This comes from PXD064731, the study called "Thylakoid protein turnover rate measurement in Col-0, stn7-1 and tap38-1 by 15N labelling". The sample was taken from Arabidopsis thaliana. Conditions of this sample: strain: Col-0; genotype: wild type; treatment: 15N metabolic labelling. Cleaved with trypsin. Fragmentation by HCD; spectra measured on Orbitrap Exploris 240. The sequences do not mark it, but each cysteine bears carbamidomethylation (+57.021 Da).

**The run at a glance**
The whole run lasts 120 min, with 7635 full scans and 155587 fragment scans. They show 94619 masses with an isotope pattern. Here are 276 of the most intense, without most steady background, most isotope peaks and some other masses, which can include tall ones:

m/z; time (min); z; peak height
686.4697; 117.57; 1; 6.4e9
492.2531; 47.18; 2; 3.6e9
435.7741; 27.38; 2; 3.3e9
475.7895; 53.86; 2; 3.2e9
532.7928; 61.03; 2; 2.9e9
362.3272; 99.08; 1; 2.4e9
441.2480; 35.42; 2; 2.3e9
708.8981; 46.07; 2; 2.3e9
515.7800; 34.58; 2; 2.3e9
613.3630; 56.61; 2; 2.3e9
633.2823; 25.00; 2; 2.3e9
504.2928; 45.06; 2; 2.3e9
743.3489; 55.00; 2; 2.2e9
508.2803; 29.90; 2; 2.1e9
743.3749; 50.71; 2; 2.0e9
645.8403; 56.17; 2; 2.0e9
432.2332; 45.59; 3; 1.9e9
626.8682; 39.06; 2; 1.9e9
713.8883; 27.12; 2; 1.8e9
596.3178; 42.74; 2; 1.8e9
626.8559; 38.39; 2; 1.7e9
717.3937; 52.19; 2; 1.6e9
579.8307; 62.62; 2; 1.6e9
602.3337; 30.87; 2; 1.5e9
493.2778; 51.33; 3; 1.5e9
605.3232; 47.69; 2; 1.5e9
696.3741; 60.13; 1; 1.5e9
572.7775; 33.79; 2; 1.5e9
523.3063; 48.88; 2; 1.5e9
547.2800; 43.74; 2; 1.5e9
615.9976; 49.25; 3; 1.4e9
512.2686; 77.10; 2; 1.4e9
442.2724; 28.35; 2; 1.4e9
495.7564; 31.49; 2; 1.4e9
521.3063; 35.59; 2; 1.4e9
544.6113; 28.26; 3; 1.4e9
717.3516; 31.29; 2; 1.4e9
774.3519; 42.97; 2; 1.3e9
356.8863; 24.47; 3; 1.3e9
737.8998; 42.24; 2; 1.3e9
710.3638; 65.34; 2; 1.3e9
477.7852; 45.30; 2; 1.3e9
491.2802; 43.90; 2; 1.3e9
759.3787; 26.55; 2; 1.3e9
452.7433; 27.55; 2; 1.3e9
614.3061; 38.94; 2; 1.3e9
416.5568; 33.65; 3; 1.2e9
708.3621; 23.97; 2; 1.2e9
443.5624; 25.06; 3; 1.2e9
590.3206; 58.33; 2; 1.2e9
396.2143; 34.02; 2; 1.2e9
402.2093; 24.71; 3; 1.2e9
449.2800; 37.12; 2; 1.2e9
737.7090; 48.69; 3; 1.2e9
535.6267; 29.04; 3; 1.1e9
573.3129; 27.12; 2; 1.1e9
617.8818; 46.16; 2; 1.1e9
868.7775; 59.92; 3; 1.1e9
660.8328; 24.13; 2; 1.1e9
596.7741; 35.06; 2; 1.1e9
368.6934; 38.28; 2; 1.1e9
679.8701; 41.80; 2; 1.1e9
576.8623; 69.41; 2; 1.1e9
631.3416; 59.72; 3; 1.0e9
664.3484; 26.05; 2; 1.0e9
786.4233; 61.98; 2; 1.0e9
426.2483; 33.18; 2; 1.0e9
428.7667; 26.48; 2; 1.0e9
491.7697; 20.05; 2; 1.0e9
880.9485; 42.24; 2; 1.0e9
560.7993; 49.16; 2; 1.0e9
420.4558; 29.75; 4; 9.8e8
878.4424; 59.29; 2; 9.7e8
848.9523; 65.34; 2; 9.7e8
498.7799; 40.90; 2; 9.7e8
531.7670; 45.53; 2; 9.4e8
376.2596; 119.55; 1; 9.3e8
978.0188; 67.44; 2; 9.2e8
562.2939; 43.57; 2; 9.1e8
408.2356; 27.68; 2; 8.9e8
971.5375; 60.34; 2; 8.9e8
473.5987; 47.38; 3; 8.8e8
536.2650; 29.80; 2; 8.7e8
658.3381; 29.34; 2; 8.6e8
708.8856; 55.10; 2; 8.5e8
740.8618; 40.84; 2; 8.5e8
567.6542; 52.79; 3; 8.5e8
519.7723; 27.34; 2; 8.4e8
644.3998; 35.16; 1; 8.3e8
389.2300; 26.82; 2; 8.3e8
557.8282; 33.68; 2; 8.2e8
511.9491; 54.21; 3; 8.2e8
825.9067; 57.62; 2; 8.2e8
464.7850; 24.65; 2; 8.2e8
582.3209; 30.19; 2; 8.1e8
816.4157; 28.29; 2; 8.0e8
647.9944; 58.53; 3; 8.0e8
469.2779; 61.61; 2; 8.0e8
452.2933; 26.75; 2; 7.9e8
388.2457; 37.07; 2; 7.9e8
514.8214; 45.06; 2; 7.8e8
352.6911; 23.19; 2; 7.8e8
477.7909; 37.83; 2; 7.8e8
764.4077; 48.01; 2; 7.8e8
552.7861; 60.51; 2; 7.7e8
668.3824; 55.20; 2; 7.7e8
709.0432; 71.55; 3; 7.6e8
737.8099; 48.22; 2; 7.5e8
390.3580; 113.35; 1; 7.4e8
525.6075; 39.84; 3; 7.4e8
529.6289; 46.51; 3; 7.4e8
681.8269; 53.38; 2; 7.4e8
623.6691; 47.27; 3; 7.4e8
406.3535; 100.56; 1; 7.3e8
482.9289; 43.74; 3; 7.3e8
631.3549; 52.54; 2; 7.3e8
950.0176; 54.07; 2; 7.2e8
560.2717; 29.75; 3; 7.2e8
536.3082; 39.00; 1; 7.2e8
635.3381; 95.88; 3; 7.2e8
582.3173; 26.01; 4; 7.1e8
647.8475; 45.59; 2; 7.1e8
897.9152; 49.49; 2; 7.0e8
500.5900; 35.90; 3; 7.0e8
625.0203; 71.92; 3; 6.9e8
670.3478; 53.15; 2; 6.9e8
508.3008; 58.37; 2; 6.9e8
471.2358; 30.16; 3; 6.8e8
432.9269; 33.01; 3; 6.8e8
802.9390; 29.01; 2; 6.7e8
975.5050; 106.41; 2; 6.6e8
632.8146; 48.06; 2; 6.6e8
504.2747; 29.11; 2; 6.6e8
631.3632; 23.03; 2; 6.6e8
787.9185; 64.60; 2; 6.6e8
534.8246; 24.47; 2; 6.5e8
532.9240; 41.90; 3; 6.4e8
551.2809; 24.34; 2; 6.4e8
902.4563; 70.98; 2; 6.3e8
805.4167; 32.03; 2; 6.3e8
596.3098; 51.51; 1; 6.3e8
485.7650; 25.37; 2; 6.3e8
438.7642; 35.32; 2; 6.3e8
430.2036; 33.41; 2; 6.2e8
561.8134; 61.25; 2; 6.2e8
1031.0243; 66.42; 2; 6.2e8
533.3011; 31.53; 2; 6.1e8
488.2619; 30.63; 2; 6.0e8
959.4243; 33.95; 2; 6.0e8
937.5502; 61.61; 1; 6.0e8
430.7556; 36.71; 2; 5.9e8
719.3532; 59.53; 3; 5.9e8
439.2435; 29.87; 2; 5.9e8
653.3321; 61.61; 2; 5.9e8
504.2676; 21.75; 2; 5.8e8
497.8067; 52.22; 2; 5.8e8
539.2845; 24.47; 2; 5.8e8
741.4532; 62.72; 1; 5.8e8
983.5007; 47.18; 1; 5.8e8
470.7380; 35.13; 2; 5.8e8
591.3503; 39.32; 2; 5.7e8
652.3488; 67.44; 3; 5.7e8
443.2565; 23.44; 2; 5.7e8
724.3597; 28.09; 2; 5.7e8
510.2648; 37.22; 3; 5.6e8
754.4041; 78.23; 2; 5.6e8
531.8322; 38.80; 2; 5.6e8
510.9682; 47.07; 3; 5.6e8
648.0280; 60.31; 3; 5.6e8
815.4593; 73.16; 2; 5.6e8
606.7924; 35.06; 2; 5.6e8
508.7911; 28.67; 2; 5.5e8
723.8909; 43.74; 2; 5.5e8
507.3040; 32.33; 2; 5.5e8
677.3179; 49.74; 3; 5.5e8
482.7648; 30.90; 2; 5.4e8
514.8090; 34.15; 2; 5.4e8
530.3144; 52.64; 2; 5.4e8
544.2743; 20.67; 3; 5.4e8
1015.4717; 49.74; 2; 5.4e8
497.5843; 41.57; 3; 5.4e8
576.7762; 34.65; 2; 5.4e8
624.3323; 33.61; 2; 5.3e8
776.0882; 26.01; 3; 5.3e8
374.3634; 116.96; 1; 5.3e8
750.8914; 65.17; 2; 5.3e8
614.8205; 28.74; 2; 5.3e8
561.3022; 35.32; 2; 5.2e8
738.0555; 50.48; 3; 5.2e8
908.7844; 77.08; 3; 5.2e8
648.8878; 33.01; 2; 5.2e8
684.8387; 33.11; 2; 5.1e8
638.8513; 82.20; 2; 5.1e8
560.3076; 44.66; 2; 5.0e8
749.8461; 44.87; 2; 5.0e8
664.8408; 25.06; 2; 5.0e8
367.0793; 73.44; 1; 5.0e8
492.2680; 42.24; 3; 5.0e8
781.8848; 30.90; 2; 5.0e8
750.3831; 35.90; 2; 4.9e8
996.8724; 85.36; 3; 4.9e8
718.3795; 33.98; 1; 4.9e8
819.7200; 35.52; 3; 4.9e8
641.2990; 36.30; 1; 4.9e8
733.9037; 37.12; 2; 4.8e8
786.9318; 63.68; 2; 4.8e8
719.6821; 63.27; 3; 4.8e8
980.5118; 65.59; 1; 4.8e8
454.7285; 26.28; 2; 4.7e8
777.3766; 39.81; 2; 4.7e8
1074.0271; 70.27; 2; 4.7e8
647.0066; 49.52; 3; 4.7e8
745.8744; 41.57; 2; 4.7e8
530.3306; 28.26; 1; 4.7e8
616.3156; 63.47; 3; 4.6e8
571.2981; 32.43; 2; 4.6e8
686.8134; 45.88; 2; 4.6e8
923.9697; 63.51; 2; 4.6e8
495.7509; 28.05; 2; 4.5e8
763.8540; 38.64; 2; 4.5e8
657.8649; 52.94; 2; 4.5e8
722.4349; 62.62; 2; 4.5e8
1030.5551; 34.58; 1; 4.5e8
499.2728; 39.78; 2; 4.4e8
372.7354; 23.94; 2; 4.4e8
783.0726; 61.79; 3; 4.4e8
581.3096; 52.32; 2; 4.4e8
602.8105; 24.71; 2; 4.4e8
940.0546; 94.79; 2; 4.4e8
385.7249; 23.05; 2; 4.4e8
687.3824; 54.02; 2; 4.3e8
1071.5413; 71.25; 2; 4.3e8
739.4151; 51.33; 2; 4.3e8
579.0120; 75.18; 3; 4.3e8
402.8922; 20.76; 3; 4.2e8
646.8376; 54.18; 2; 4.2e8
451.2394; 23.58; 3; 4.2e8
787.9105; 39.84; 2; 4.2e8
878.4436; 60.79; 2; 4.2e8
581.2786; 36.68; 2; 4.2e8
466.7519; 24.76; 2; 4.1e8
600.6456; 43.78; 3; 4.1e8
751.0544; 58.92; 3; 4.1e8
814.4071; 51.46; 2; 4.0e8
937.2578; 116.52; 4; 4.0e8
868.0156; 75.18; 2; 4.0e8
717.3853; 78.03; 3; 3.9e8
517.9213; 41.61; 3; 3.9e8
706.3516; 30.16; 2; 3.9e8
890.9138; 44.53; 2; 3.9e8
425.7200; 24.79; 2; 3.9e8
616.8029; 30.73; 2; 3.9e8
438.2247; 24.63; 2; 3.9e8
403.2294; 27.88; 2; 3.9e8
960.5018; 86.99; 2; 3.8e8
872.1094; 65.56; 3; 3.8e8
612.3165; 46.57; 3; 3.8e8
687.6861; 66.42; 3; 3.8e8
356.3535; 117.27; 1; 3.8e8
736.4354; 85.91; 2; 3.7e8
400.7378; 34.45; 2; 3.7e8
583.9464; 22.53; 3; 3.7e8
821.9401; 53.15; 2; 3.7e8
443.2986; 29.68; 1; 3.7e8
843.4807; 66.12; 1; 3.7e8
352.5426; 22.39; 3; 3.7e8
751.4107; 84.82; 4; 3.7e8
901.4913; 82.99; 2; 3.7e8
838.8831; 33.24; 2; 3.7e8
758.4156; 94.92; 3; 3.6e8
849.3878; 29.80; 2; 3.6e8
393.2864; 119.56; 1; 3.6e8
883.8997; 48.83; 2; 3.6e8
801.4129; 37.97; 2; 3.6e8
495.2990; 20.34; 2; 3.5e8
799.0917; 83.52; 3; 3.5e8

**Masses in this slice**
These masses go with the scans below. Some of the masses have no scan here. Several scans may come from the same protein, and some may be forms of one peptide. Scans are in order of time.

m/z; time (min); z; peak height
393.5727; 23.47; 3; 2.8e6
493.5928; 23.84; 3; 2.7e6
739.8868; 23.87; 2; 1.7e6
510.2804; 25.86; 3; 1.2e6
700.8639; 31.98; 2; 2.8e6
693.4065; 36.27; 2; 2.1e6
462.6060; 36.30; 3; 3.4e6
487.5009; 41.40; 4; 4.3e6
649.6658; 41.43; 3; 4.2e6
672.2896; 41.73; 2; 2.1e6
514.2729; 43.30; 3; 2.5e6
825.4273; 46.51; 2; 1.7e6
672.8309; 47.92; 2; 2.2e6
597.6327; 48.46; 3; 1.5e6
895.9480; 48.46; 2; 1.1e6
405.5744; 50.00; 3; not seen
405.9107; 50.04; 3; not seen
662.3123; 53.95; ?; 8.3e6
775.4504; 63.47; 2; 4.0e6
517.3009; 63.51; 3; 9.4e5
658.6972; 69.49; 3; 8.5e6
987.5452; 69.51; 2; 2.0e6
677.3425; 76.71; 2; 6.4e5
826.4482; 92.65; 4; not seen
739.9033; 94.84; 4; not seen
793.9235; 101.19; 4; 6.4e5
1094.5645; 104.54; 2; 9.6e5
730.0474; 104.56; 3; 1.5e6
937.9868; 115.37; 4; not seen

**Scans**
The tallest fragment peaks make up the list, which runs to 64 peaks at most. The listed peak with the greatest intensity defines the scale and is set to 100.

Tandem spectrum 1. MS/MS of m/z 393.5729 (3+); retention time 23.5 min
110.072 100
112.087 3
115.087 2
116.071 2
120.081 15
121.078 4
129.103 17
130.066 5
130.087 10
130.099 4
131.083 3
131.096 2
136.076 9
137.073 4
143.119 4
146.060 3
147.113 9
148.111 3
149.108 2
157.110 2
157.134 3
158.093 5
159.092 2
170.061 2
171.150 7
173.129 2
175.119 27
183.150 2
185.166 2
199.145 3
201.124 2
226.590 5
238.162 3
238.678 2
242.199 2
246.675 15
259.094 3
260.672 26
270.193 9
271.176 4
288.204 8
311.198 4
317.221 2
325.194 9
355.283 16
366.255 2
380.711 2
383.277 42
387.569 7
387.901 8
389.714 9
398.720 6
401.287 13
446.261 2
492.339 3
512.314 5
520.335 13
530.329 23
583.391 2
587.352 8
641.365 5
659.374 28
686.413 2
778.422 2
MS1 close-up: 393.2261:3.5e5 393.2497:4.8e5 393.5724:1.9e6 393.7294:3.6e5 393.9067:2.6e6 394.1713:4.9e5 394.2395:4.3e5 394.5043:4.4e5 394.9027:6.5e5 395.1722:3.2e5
Best match: RLLHEELLR
Certainty: almost certain
Annotation: 110.072: immonium H; 383.277: b3; 659.374: y5; 175.119: y1; 260.672: b4^2+; 530.329: y4; 355.283: a3; 520.335: b4; 401.287: y3; 325.194: b5^2+; 270.193: b2; 389.714: b6^2+; 288.204: y2; 387.901: p-NH3^3+; 387.569: p-H2O^3+; 398.720: y6^2+; 158.093: y1-NH3; 641.365: y5-H2O; 271.176: y2-NH3; 259.094: internal EE; 112.087: immonium R-NH3; 492.339: a4; 380.711: b6-H2O^2+; 157.110: y1-H2O; 446.261: b7^2+; 366.255: b3-NH3; 778.422: b6; 242.199: a2

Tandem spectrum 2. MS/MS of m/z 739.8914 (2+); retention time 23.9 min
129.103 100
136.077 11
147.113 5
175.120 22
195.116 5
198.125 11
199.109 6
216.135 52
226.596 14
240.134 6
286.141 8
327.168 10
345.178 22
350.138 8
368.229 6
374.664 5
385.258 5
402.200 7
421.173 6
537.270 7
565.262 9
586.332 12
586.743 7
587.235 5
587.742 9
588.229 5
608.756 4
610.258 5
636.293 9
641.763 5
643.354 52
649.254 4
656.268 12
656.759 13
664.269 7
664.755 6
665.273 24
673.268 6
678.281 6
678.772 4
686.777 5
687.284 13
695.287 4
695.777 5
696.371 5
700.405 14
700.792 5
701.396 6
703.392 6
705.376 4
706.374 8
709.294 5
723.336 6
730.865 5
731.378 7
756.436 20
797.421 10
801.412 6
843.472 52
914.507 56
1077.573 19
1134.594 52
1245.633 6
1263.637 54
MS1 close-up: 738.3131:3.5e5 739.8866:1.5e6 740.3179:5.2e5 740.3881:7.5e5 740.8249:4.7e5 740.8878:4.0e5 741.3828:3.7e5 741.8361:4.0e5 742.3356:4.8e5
Best match: SKEGYASIGGGSPLR
Certainty: almost certain
Annotation: 914.507: y10; 1263.637: y13; 843.472: y9; 643.354: y7; 1134.594: y12; 216.135: b2; 345.178: b3; 175.120: y1; 756.436: y8; 1077.573: y11; 586.332: y6; 136.077: immonium Y; 198.125: b2-H2O; 327.168: b3-H2O; 565.262: b5; 350.138: internal EGY; 402.200: b4; 537.270: a5; 731.378: p-NH3^2+; 368.229: y3-NH3; 1245.633: y13-H2O; 199.109: b2-NH3; 421.173: internal EGYA; 723.336: b7; 385.258: y3; 696.371: y14^2+

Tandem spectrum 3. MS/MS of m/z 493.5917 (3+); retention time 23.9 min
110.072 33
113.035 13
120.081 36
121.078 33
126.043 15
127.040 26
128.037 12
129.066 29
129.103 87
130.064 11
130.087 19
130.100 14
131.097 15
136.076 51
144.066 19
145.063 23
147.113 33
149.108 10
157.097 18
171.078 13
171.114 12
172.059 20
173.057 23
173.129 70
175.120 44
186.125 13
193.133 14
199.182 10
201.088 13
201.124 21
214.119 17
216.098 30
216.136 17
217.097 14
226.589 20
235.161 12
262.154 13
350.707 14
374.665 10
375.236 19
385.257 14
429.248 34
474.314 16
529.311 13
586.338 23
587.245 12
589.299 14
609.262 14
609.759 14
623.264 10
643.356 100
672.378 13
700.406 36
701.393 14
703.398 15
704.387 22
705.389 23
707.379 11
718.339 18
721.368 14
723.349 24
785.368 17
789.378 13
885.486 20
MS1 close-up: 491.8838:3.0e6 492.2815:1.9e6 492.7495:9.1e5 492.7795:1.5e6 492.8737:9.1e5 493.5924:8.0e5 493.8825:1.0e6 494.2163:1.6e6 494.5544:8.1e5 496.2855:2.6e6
Same neutral mass as scan 2, at another charge and at about the same time. The peaks in common include that scan's b2, y1, y3, y6 and y7.
Best match: SKEGYASIGGGSPLR
Certainty: highly likely
Annotation: 643.356: y7; 136.076: immonium Y; 175.120: y1; 586.338: y6; 216.136: b2; 385.257: y3; 193.133: y3^2+; 529.311: y5

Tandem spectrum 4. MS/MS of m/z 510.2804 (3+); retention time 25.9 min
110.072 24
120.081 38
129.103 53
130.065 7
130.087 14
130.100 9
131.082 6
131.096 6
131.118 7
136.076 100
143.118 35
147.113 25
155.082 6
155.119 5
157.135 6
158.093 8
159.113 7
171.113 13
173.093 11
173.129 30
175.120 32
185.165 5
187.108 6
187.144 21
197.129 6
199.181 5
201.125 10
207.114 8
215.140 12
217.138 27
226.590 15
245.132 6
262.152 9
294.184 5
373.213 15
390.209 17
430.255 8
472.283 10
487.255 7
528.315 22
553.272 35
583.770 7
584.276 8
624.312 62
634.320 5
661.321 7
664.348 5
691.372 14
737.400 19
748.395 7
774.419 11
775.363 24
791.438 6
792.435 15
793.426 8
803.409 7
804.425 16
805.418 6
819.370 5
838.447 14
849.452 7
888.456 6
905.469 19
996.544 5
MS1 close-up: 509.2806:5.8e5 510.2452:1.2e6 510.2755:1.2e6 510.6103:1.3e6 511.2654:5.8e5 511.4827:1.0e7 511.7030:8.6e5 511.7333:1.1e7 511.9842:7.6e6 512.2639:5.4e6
Best match: KITNAYTLAYQSR
Certainty: almost certain
Annotation: 136.076: immonium Y; 624.312: y5; 553.272: y4; 175.120: y1; 528.315: b5; 737.400: y6; 390.209: y3; 792.435: b7; 838.447: y7; 691.372: b6; 774.419: b7-H2O; 262.152: y2; 158.093: y1-NH3

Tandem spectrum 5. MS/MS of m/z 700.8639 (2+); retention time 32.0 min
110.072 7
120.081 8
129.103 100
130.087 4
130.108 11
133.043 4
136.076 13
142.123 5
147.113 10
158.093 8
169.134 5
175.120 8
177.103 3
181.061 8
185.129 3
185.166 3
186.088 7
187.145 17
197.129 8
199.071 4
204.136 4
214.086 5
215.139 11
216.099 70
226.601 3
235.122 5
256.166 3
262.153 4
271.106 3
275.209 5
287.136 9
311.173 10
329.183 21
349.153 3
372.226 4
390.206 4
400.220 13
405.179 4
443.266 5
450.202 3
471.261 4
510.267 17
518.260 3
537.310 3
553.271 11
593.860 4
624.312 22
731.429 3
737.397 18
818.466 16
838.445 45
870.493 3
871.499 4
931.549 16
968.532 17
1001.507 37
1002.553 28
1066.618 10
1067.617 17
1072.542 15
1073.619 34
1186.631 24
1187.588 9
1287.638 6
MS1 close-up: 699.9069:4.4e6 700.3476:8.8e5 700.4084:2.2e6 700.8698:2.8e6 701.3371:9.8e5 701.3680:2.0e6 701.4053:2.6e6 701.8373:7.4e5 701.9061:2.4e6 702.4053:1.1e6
Compared with scan 4, the neutral mass is about 128.11 Da lighter. Shared peaks include scan 4's y1, y2, y3, y4, y5, y6 and y7. Moved by the same mass: scan 4's b5 to 400.220 (b4 here).
Best match: ITNAYTLAYQSR
Certainty: almost certain
Annotation: 838.445: y7; 1001.507: y8; 624.312: y5; 329.183: b3; 737.397: y6; 187.145: a2; 1072.542: y9; 400.220: b4; 136.076: immonium Y; 553.271: y4; 215.139: b2; 311.173: b3-H2O; 287.136: internal TNA; 158.093: y1-NH3; 197.129: b2-H2O; 175.120: y1; 1287.638: y11; 372.226: a4; 262.153: y2; 390.206: y3; 349.153: internal NAY; 450.202: internal TNAY

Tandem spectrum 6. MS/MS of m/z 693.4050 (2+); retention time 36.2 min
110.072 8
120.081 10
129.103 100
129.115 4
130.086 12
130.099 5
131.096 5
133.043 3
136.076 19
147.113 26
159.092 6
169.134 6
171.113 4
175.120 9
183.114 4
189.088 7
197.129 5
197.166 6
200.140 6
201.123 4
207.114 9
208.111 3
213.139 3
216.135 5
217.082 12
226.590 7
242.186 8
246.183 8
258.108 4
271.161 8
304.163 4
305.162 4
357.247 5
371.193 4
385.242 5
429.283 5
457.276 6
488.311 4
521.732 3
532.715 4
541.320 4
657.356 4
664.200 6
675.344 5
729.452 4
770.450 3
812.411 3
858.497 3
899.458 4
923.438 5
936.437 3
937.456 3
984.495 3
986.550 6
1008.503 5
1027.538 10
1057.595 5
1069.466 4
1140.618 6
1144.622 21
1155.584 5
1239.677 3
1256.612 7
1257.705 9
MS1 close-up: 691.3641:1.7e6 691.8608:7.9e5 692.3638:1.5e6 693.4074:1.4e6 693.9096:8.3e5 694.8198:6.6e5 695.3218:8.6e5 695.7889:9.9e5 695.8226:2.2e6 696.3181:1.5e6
Best match: KLSAQELQELVK
Certainty: almost certain
Annotation: 129.103: y1-H2O; 147.113: y1; 1144.622: y10; 130.086: y1-NH3; 1027.538: b9; 1257.705: y11; 246.183: y2; 242.186: b2; 1140.618: b10; 986.550: y8; 1057.595: y9; 729.452: y6; 488.311: y4; 371.193: internal QEL; 657.356: b6; 1239.677: b11; 858.497: y7; 770.450: b7

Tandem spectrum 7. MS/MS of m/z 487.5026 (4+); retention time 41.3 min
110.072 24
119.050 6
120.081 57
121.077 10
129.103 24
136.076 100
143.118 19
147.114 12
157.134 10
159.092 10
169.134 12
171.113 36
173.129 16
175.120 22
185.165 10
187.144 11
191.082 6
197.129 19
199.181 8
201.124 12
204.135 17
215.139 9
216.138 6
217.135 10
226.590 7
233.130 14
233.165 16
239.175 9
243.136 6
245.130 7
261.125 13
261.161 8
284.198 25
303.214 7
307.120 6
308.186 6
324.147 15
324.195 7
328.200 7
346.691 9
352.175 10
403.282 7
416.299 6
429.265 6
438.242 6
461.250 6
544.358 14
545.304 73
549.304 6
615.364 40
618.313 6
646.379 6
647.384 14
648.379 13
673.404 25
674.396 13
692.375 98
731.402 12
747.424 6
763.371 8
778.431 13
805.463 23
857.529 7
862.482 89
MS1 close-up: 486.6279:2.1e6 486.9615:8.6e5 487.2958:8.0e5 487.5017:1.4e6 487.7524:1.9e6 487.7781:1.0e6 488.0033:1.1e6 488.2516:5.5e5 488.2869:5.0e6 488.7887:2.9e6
Best match: YWHPFTEEAIEQIKR
Certainty: highly likely
Annotation: 136.076: immonium Y; 120.081: immonium F; 673.404: y5; 110.072: immonium H; 175.120: y1; 544.358: y4; 159.092: immonium W; 857.529: y7; 303.214: y2; 328.200: y5-H2O^2+; 429.265: y7^2+; 549.304: y9-H2O^2+; 416.299: y3

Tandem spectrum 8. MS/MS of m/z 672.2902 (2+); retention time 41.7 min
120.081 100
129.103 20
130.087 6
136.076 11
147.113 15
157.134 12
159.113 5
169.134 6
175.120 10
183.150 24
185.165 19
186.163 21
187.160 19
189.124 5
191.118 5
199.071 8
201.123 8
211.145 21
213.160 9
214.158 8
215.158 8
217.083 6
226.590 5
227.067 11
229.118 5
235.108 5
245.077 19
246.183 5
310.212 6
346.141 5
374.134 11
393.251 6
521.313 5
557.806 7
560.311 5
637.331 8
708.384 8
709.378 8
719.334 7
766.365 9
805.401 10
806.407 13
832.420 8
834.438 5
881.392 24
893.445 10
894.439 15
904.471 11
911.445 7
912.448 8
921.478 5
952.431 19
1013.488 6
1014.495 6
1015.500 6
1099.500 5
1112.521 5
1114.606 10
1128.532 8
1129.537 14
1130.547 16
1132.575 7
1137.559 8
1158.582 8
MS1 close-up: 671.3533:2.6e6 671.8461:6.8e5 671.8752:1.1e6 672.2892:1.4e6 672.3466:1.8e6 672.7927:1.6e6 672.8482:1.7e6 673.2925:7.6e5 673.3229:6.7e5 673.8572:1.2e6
Best match: EDFADEEDFVK
Certainty: almost certain
Annotation: 120.081: immonium F; 881.392: y7; 129.103: y1-H2O; 952.431: y8; 245.077: b2; 147.113: y1; 374.134: b3-H2O; 227.067: b2-H2O; 766.365: y6; 393.251: y3; 217.083: a2; 130.087: y1-NH3; 246.183: y2; 1099.500: y9

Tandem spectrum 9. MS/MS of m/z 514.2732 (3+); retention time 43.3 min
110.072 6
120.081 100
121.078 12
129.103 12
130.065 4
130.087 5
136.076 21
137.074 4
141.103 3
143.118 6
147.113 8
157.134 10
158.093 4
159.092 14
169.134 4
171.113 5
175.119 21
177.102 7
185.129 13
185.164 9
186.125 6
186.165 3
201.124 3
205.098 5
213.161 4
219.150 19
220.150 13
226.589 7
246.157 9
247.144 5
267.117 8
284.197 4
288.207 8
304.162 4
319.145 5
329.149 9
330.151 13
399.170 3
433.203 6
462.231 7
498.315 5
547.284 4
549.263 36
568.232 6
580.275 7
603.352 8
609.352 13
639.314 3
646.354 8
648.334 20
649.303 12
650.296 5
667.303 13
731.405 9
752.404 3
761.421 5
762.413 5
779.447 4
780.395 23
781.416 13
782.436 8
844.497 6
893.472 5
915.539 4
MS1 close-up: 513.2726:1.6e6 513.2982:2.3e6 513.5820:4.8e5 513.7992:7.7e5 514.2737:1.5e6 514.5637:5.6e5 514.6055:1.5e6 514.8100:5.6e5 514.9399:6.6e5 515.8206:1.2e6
Best match: DLHDSVLLVSSEAR
Certainty: almost certain
Annotation: 549.263: y5; 780.395: b7; 175.119: y1; 648.334: y6; 667.303: b6; 649.303: b6-H2O; 246.157: y2; 462.231: y4; 110.072: immonium H; 568.232: b5; 761.421: y7; 893.472: b8; 158.093: y1-NH3; 639.314: b12-H2O^2+; 201.124: a2

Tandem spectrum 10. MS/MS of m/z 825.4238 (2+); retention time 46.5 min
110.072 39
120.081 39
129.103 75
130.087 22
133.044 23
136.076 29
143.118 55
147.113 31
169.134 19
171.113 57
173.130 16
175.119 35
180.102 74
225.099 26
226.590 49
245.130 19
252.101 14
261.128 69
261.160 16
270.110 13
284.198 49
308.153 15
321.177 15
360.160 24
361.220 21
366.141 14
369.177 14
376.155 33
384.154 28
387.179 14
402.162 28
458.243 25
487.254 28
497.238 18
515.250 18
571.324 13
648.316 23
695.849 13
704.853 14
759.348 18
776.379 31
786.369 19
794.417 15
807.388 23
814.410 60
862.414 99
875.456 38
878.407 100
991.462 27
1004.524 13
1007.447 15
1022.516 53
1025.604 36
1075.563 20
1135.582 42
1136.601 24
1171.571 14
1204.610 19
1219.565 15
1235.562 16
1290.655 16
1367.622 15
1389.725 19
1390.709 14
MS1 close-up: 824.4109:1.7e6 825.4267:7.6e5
Best match: AGGSEILFVQMQQNK
Certainty: almost certain
Annotation: 129.103: y1-H2O; 1022.516: y8; 1135.582: y9; 120.081: immonium F; 875.456: y7; 147.113: y1; 776.379: y6; 384.154: b5-H2O; 402.162: b5; 487.254: a6; 648.316: y5; 130.087: y1-NH3; 759.348: y6-NH3; 515.250: b6; 497.238: b6-H2O; 261.160: y2

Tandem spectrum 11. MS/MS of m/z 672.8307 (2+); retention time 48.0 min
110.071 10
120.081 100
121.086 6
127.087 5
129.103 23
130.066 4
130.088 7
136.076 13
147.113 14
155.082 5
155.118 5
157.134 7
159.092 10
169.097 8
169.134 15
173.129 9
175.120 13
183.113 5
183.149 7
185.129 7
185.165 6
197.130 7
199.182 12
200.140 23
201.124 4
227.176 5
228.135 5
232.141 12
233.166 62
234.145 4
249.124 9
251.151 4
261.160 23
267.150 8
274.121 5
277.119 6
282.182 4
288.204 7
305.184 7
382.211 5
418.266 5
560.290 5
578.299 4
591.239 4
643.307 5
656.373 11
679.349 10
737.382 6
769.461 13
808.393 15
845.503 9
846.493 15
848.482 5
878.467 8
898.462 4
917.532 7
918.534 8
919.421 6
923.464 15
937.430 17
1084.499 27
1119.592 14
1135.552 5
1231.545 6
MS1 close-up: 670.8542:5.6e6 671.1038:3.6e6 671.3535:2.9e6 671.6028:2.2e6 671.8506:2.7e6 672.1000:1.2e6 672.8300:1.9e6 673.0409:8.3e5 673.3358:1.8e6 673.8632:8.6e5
Best match: LFFEETCLASK
Certainty: almost certain
Annotation: 120.081: immonium F; 233.166: a2; 1084.499: y9; 261.160: b2; 129.103: y1-H2O; 937.430: y8; 808.393: y7; 147.113: y1; 679.349: y6; 249.124: internal FE-CO; 130.088: y1-NH3; 305.184: y3; 185.129: internal LA; 157.134: internal LA-CO; 121.086: immonium F M+1; 1231.545: y10; 919.421: y8-H2O; 277.119: internal FE; 560.290: y5-H2O; 274.121: internal CL; 418.266: y4; 234.145: y2; 578.299: y5

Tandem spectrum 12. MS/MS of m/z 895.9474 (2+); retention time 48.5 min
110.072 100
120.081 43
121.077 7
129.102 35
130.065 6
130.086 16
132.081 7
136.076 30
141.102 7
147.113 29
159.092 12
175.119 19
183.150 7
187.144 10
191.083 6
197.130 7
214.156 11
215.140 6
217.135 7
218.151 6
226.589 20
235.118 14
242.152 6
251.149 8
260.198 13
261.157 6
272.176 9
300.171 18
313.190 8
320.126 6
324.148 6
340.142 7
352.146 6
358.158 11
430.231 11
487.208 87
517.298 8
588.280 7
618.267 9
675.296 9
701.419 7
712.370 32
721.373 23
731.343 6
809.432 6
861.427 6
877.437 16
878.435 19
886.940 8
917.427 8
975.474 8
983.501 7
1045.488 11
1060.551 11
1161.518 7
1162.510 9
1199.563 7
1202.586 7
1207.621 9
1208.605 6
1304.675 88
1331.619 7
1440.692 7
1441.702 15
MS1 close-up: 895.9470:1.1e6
Against scan 7, this peptide measures about 156.10 Da lighter. Moved by the same mass: that scan's y2 to 147.113 (y1 here), y3 to 260.198 (y2 here), y5 to 517.298 (y4 here), y7 to 701.419 (y6 here).
Best match: YWHPFTEEAIEQIK
Certainty: almost certain
Annotation: 110.072: immonium H; 1304.675: y11; 487.208: b3; 120.081: immonium F; 129.102: y1-H2O; 712.370: y12-H2O^2+; 136.076: immonium Y; 147.113: y1; 721.373: y12^2+; 130.086: y1-NH3; 235.118: internal HP; 260.198: y2; 159.092: immonium W; 214.156: internal QI-CO; 1060.551: y9; 675.296: internal PFTEEA; 1207.621: y10; 886.940: p-H2O^2+; 517.298: y4; 701.419: y6; 1161.518: b9; 242.152: internal QI; 731.343: b5; 324.148: internal WH

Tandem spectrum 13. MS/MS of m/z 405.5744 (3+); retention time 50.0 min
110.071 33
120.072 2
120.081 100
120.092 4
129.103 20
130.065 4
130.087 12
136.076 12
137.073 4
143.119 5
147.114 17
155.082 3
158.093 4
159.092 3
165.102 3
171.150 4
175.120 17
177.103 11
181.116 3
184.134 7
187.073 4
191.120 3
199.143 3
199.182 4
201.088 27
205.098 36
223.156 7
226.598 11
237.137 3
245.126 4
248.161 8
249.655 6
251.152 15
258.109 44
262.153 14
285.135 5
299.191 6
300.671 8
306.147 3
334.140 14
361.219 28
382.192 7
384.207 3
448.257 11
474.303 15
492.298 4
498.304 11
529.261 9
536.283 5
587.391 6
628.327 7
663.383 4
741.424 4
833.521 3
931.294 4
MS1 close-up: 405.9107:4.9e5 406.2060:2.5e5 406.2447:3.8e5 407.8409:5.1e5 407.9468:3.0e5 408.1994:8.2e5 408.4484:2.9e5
Best match: MIHFVLLVSR
Certainty: almost certain
Annotation: 120.081: immonium F; 110.071: immonium H; 361.219: y3; 175.120: y1; 474.303: y4; 251.152: internal IH; 262.153: y2; 529.261: b4; 628.327: b5; 223.156: internal IH-CO; 382.192: b3; 587.391: y5; 285.135: internal HF; 158.093: y1-NH3; 741.424: b6; 245.126: y2-NH3; 833.521: y7; 181.116: y3^2+; 384.207: internal HFV

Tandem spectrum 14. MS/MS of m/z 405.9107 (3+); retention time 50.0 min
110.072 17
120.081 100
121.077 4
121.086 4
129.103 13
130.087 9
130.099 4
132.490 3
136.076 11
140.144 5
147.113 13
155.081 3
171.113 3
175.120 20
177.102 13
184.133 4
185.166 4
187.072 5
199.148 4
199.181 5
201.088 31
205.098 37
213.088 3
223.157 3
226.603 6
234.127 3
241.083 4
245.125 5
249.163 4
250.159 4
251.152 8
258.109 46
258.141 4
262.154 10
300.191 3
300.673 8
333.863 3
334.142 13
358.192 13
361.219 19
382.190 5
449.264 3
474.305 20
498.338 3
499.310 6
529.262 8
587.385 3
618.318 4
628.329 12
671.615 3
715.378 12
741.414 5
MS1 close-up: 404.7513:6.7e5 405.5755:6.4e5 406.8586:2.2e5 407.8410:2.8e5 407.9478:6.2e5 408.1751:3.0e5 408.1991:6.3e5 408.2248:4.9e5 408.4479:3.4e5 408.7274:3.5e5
Best match: MIHFVLLVSR as its M+1 isotope
Certainty: almost certain
Annotation: 120.081: immonium F; 175.120: y1; 474.305: y4; 361.219: y3; 110.072: immonium H; 628.329: b5; 262.154: y2; 529.262: b4; 251.152: internal IH; 741.414: b6; 382.190: b3; 245.125: y2-NH3; 121.086: immonium F M+1; 587.385: y5; 223.157: internal IH-CO; 300.191: internal LVS

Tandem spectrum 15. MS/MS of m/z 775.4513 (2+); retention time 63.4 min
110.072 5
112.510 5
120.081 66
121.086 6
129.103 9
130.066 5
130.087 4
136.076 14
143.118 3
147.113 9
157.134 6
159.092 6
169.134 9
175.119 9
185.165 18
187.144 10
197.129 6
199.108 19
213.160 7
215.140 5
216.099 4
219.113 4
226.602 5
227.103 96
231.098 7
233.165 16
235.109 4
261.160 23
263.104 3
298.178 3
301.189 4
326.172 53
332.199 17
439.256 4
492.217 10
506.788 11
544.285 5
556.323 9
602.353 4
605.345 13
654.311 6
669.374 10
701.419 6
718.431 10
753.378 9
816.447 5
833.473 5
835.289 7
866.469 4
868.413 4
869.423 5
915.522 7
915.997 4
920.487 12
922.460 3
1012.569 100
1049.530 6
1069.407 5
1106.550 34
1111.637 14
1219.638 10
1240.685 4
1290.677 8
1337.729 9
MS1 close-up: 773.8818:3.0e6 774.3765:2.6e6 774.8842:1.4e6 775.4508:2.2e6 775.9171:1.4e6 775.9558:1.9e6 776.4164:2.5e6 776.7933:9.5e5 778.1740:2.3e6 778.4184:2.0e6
Best match: LVPEVPVDVNEVLK
Certainty: almost certain
Annotation: 1012.569: y9; 326.172: internal VPE; 185.165: a2; 1111.637: y10; 506.788: y9^2+; 669.374: y12^2+; 1337.729: y12; 129.103: y1-H2O; 556.323: y10^2+; 147.113: y1; 915.522: y8; 213.160: b2; 701.419: y6; 654.311: internal PVDVNE; 816.447: y7; 1240.685: y11; 439.256: b4; 602.353: y5; 130.087: y1-NH3
Probable second peptide in the scan: LFALGESDLPYAVR (2+, m/z 775.92): 175.119: y1; 261.160: b2; 332.199: b3; 605.345: y5; 718.431: y6; 920.487: y8; 1049.530: y9; 1106.550: y10; 1219.638: y11; 1290.677: y12

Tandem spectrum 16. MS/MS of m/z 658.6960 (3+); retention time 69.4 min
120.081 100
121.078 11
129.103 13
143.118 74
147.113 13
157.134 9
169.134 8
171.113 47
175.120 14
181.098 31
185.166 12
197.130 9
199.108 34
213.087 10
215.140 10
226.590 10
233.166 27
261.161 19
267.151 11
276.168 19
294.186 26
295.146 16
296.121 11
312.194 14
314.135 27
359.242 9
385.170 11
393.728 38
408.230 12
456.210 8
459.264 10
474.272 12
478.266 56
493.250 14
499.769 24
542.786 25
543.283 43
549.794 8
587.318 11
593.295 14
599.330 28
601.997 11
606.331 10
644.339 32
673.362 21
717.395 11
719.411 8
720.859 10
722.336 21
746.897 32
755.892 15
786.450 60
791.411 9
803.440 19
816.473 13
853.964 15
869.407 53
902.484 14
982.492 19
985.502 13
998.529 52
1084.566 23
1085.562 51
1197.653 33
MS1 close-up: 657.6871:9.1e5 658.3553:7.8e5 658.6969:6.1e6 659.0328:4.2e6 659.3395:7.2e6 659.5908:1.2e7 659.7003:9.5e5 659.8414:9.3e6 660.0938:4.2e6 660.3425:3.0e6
Best match: GLPTLFFISPDPSKDAIR
Certainty: almost certain
Annotation: 120.081: immonium F; 143.118: a2; 786.450: y7; 998.529: y9; 1085.562: y10; 171.113: b2; 543.283: y10^2+; 393.728: y7^2+; 199.108: internal PT; 746.897: y13^2+; 181.098: internal PT-H2O; 233.166: internal LF-CO; 499.769: y9^2+; 673.362: y12^2+; 803.440: y14^2+; 261.161: internal LF; 295.146: internal FF; 853.964: y15^2+; 312.194: internal LPT; 902.484: y16^2+; 175.120: y1; 408.230: internal LFF; 474.272: y4; 601.997: y16^3+; 267.151: internal FF-CO; 213.087: internal PD; 215.140: internal TL; 459.264: internal PTLF; 606.331: internal PTLFF; 359.242: y3; 197.130: internal TL-H2O; 719.411: internal PTLFFI

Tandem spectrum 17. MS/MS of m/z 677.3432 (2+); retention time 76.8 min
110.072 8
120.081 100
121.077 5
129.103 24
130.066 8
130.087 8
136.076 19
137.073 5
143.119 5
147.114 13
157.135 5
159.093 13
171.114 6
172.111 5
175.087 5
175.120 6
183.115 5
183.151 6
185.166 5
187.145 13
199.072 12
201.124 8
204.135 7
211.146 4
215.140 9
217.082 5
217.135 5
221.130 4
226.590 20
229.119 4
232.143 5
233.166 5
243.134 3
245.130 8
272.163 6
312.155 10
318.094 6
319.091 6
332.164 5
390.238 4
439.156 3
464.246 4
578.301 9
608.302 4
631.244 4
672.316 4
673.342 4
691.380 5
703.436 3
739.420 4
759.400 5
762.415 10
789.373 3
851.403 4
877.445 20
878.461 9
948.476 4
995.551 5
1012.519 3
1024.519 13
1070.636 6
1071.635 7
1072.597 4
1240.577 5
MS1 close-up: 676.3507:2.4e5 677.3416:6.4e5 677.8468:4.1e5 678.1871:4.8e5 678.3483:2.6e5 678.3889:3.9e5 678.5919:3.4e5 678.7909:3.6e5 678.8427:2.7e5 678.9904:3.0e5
Best match: ESLFDAINSVMK
Certainty: almost certain
Annotation: 120.081: immonium F; 129.103: y1-H2O; 877.445: y8; 1024.519: y9; 147.114: y1; 199.072: b2-H2O; 312.155: b3-H2O; 762.415: y7; 578.301: y5; 130.087: y1-NH3; 691.380: y6; 217.082: b2; 464.246: y4

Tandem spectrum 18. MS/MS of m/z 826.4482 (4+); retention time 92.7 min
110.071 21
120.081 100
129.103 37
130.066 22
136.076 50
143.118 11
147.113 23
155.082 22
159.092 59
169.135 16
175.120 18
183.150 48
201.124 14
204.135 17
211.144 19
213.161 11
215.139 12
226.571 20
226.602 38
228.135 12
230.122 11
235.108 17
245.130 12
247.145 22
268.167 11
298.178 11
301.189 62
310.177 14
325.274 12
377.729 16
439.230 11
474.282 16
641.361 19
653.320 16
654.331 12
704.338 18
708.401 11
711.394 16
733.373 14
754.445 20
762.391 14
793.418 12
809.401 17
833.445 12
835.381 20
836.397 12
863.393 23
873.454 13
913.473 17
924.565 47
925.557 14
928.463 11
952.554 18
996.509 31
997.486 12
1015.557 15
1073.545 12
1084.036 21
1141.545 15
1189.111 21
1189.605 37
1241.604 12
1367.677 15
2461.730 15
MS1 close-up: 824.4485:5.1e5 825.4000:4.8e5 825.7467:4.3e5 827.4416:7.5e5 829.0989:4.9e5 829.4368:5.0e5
Best match: KGVENLLAVPISFVSEHIETLEEIDVEYK as its M+2 isotope
Certainty: highly likely
Annotation: 120.081: immonium F; 136.076: immonium Y; 924.565: b9; 1189.605: y20^2+ M+1; 129.103: y1-H2O; 147.113: y1; 110.071: immonium H; 1189.111: y20^2+; 1084.036: y18^2+; 754.445: b7; 641.361: b6; 809.401: y13^2+; 653.320: y5; 377.729: b7^2+; 1367.677: y11; 310.177: y2; 439.230: y3; 298.178: internal PIS; 268.167: b3-NH3

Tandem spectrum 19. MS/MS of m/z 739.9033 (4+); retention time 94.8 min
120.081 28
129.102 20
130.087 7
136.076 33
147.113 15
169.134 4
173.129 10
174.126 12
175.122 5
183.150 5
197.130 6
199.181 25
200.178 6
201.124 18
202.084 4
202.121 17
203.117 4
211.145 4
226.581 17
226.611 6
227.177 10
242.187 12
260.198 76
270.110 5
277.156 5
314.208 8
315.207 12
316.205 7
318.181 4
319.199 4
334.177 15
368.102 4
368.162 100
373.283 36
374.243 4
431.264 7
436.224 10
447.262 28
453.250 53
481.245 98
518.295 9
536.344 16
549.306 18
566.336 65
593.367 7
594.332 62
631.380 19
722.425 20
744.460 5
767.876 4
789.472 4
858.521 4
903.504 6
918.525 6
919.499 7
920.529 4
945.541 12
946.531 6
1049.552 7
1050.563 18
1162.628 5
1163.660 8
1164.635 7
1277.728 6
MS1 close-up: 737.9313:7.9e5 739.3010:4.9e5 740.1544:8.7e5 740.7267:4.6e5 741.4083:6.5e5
Best match: IISAQDQLVEVAKEEASSISNIIAQATK
Certainty: highly likely
Annotation: 447.262: y4; 199.181: a2; 129.102: y1-H2O; 631.380: y6; 147.113: y1; 945.541: y9; 227.177: b2; 518.295: y5; 314.208: b3; 130.087: y1-NH3; 744.460: y7; 858.521: y8; 319.199: y3

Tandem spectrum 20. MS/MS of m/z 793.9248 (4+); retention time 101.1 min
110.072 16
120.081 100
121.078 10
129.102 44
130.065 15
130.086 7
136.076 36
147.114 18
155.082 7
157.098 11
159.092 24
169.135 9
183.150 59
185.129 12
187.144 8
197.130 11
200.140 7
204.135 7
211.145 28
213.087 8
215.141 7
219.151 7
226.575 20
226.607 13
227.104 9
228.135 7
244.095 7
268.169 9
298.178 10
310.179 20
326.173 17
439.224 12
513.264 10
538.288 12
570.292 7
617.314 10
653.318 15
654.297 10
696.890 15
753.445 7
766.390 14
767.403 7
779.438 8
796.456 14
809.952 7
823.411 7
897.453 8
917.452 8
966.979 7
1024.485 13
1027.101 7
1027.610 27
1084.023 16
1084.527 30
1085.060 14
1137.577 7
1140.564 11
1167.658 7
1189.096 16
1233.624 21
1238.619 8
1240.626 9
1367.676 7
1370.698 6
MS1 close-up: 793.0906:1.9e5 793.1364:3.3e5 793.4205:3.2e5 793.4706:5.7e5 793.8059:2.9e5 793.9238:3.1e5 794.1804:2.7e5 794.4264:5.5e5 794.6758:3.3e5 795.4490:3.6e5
Best match: GVENLLAVPISFVSEHIETLEEIDVEYK
Certainty: highly likely
Annotation: 120.081: immonium F; 183.150: internal PI-CO; 129.102: a2; 136.076: immonium Y; 1084.527: y18^2+ M+1; 211.145: internal PI; 310.179: y2; 147.114: y1; 1084.023: y18^2+; 110.072: immonium H; 1189.096: y20^2+; 653.318: y5; 796.456: b8; 766.390: y6; 1024.485: y8; 185.129: internal LA; 538.288: y4; 439.224: y3; 1140.564: y19^2+; 197.130: internal VP; 157.098: b2; 513.264: b5; 298.178: internal PIS; 169.135: internal VP-CO; 917.452: y15^2+; 1238.619: y10; 779.438: b8-NH3; 187.144: internal TL-CO; 1137.577: y9; 966.979: y16^2+; 244.095: internal EN; 215.141: internal TL; 200.140: internal NL-CO; 228.135: internal NL; 130.086: y1-NH3; 1367.676: y11

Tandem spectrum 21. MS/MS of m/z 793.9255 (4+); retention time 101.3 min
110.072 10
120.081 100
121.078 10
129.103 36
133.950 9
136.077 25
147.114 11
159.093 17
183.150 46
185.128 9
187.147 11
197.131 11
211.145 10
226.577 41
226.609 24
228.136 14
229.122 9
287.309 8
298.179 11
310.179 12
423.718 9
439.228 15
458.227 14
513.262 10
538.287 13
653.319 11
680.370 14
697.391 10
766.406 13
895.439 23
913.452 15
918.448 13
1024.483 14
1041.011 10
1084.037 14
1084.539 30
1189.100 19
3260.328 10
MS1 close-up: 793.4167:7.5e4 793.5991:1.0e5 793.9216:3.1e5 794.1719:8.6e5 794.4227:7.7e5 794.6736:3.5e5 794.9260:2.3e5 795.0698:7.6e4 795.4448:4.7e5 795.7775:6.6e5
Same precursor as scan 20 and at about the same time. Recurring here: scan 20's y2, y3, y4, y5, y6, y8, y18^2+ and y20^2+.
Best match: GVENLLAVPISFVSEHIETLEEIDVEYK
Certainty: highly likely
Annotation: 120.081: immonium F; 183.150: internal PI-CO; 129.103: a2; 1084.539: y18^2+ M+1; 136.077: immonium Y; 895.439: y7; 1189.100: y20^2+; 439.228: y3; 1084.037: y18^2+; 680.370: b7-NH3; 1024.483: y8; 228.136: internal NL; 766.406: y6; 538.287: y4; 310.179: y2; 298.179: internal PIS; 197.131: internal VP; 147.114: y1; 653.319: y5; 513.262: b5; 211.145: internal PI; 110.072: immonium H; 697.391: b7; 185.128: internal LA

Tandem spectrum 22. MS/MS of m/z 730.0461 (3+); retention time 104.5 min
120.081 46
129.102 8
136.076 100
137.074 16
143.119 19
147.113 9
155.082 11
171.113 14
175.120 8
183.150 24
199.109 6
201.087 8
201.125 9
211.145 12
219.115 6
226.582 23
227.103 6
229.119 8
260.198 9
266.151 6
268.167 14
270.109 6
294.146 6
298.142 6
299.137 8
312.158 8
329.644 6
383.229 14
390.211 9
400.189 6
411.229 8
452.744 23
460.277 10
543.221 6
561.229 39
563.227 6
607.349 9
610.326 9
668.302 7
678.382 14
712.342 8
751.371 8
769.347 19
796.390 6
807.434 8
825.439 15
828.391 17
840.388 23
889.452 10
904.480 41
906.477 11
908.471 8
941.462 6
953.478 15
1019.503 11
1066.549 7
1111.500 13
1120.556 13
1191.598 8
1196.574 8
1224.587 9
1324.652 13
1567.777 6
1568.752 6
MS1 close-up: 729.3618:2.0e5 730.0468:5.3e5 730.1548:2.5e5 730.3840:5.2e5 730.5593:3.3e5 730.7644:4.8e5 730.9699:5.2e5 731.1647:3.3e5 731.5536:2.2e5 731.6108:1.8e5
Best match: (-17.03)-QSLVPLGSVEELLATYDSQR
Certainty: almost certain
Annotation: 136.076: immonium Y; 840.388: y7; 769.347: y6; 953.478: y8; 383.229: a4; 268.167: internal PLG; 678.382: b7; 1324.652: y11; 889.452: y16^2+; 390.211: y3; 411.229: b4; 175.120: y1; 312.158: b3; 1066.549: y9; 668.302: y5; 1567.777: y14; 294.146: b3-H2O
Probable second peptide in the scan: VAGDGPLGESEDLLYPGGSFDPLGLATDPEAFAELK (5+, m/z 730.36): 147.113: y1; 171.113: b2; 260.198: y2; 460.277: y4; 607.349: y5; 610.326: b7; 796.390: b9; 904.480: y8; 1019.503: y9; 1120.556: y10; 1191.598: y11

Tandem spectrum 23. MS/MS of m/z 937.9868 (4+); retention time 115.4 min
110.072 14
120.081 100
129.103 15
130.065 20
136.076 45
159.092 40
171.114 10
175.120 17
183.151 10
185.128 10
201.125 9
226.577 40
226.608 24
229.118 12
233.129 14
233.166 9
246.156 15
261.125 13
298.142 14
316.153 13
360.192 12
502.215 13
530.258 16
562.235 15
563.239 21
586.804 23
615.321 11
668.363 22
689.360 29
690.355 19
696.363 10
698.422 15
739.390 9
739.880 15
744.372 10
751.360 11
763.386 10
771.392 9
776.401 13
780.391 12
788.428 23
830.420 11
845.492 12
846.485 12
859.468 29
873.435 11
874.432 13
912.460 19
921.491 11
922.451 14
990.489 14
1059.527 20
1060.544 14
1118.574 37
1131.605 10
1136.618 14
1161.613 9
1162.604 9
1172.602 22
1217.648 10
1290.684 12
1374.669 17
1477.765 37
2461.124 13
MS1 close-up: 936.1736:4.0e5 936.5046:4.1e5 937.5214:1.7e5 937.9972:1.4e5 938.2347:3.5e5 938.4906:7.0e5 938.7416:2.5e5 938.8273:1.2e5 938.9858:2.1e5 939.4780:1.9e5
Best match: VPALGTEPM(+15.99)FISDLADAVVESLPYVGAMAVSNLEAR
Certainty: highly likely
Annotation: 120.081: immonium F; 136.076: immonium Y; 1118.574: y11; 1477.765: y14; 859.468: y8; 689.360: y6; 788.428: y7; 668.363: b7; 1172.602: b11; 1059.527: b10; 912.460: b9; 1374.669: b13; 175.120: y1; 246.156: y2; 233.129: internal PY-CO; 990.489: y9; 298.142: internal ISD-H2O; 261.125: internal PY; 316.153: internal ISD; 360.192: internal PYV; 229.118: internal DL; 830.420: y16-H2O^2+; 171.114: internal LG; 1217.648: y12; 185.128: internal AL; 771.392: y7-NH3; 739.390: y14^2+; 201.125: internal IS

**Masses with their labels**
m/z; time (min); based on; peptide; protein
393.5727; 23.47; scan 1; RLLHEELLR; LUT2
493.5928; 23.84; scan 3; SKEGYASIGGGSPLR; FC2
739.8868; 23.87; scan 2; SKEGYASIGGGSPLR; FC2
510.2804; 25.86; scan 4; KITNAYTLAYQSR; FC2
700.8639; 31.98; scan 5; ITNAYTLAYQSR; FC2
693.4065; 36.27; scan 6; KLSAQELQELVK; CITRX
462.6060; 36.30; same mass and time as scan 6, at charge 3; KLSAQELQELVK; CITRX
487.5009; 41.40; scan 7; YWHPFTEEAIEQIKR; FC2
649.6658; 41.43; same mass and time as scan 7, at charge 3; YWHPFTEEAIEQIKR; FC2
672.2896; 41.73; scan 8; EDFADEEDFVK; LUT2
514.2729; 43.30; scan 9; DLHDSVLLVSSEAR; JMJ30
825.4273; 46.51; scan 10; AGGSEILFVQMQQNK; LUT2
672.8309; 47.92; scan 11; LFFEETCLASK; LUT2
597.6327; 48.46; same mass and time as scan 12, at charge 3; YWHPFTEEAIEQIK; FC2
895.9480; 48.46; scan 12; YWHPFTEEAIEQIK; FC2
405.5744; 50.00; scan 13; MIHFVLLVSR; AAP19-1 (or a close relative)
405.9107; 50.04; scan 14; MIHFVLLVSR as its M+1 isotope; AAP19-1 (or a close relative)
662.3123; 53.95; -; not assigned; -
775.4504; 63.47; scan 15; LVPEVPVDVNEVLK; a variant or close relative of JMJ30
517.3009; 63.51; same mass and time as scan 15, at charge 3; LVPEVPVDVNEVLK; a variant or close relative of JMJ30
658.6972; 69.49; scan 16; GLPTLFFISPDPSKDAIR; CITRX
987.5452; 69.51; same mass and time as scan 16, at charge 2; GLPTLFFISPDPSKDAIR; CITRX
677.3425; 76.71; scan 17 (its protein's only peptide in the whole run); ESLFDAINSVMK; UGT79B2 (rests on one peptide)
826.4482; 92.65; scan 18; KGVENLLAVPISFVSEHIETLEEIDVEYK as its M+2 isotope; FC2
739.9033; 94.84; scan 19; IISAQDQLVEVAKEEASSISNIIAQATK; AAP19-1
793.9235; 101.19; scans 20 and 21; GVENLLAVPISFVSEHIETLEEIDVEYK; FC2
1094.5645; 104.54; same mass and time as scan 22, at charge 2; (-17.03)-QSLVPLGSVEELLATYDSQR; FC2
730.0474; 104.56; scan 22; (-17.03)-QSLVPLGSVEELLATYDSQR; FC2
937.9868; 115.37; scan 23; VPALGTEPM(+15.99)FISDLADAVVESLPYVGAMAVSNLEAR; FC2

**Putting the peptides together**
- Scans 1, 8, 10 and 11: 4 peptides of Lycopene epsilon cyclase, chloroplastic (LUT2, Q38932). These scans cover residues 62-87, 192-200 and 317-327 of its 524 residues.
- Scans 2, 3, 4, 5, 7, 12, 18, 20, 21, 22 and 23: 9 peptides of Ferrochelatase-2, chloroplastic (FC2, O04921). These scans cover residues 156-170, 199-213, 328-340, 361-389 and 403-458 of its 512 residues.
- Scans 6 and 16: 2 peptides of Thioredoxin-like protein CITRX, chloroplastic (CITRX, Q9M7X9). These scans cover residues 79-90 and 148-165 of its 183 residues.
- Scans 9 and 15: 2 peptides of Lysine-specific demethylase JMJ30 (JMJ30, Q8RWR1) or of its close relatives.
- Scans 13, 14 and 19: 2 peptides of AP-1 complex subunit sigma-1 (AAP19-1, Q8LEZ8). These scans cover residues 1-10 and 134-161 of its 161 residues. 1 of the peptides could also come from a close relative.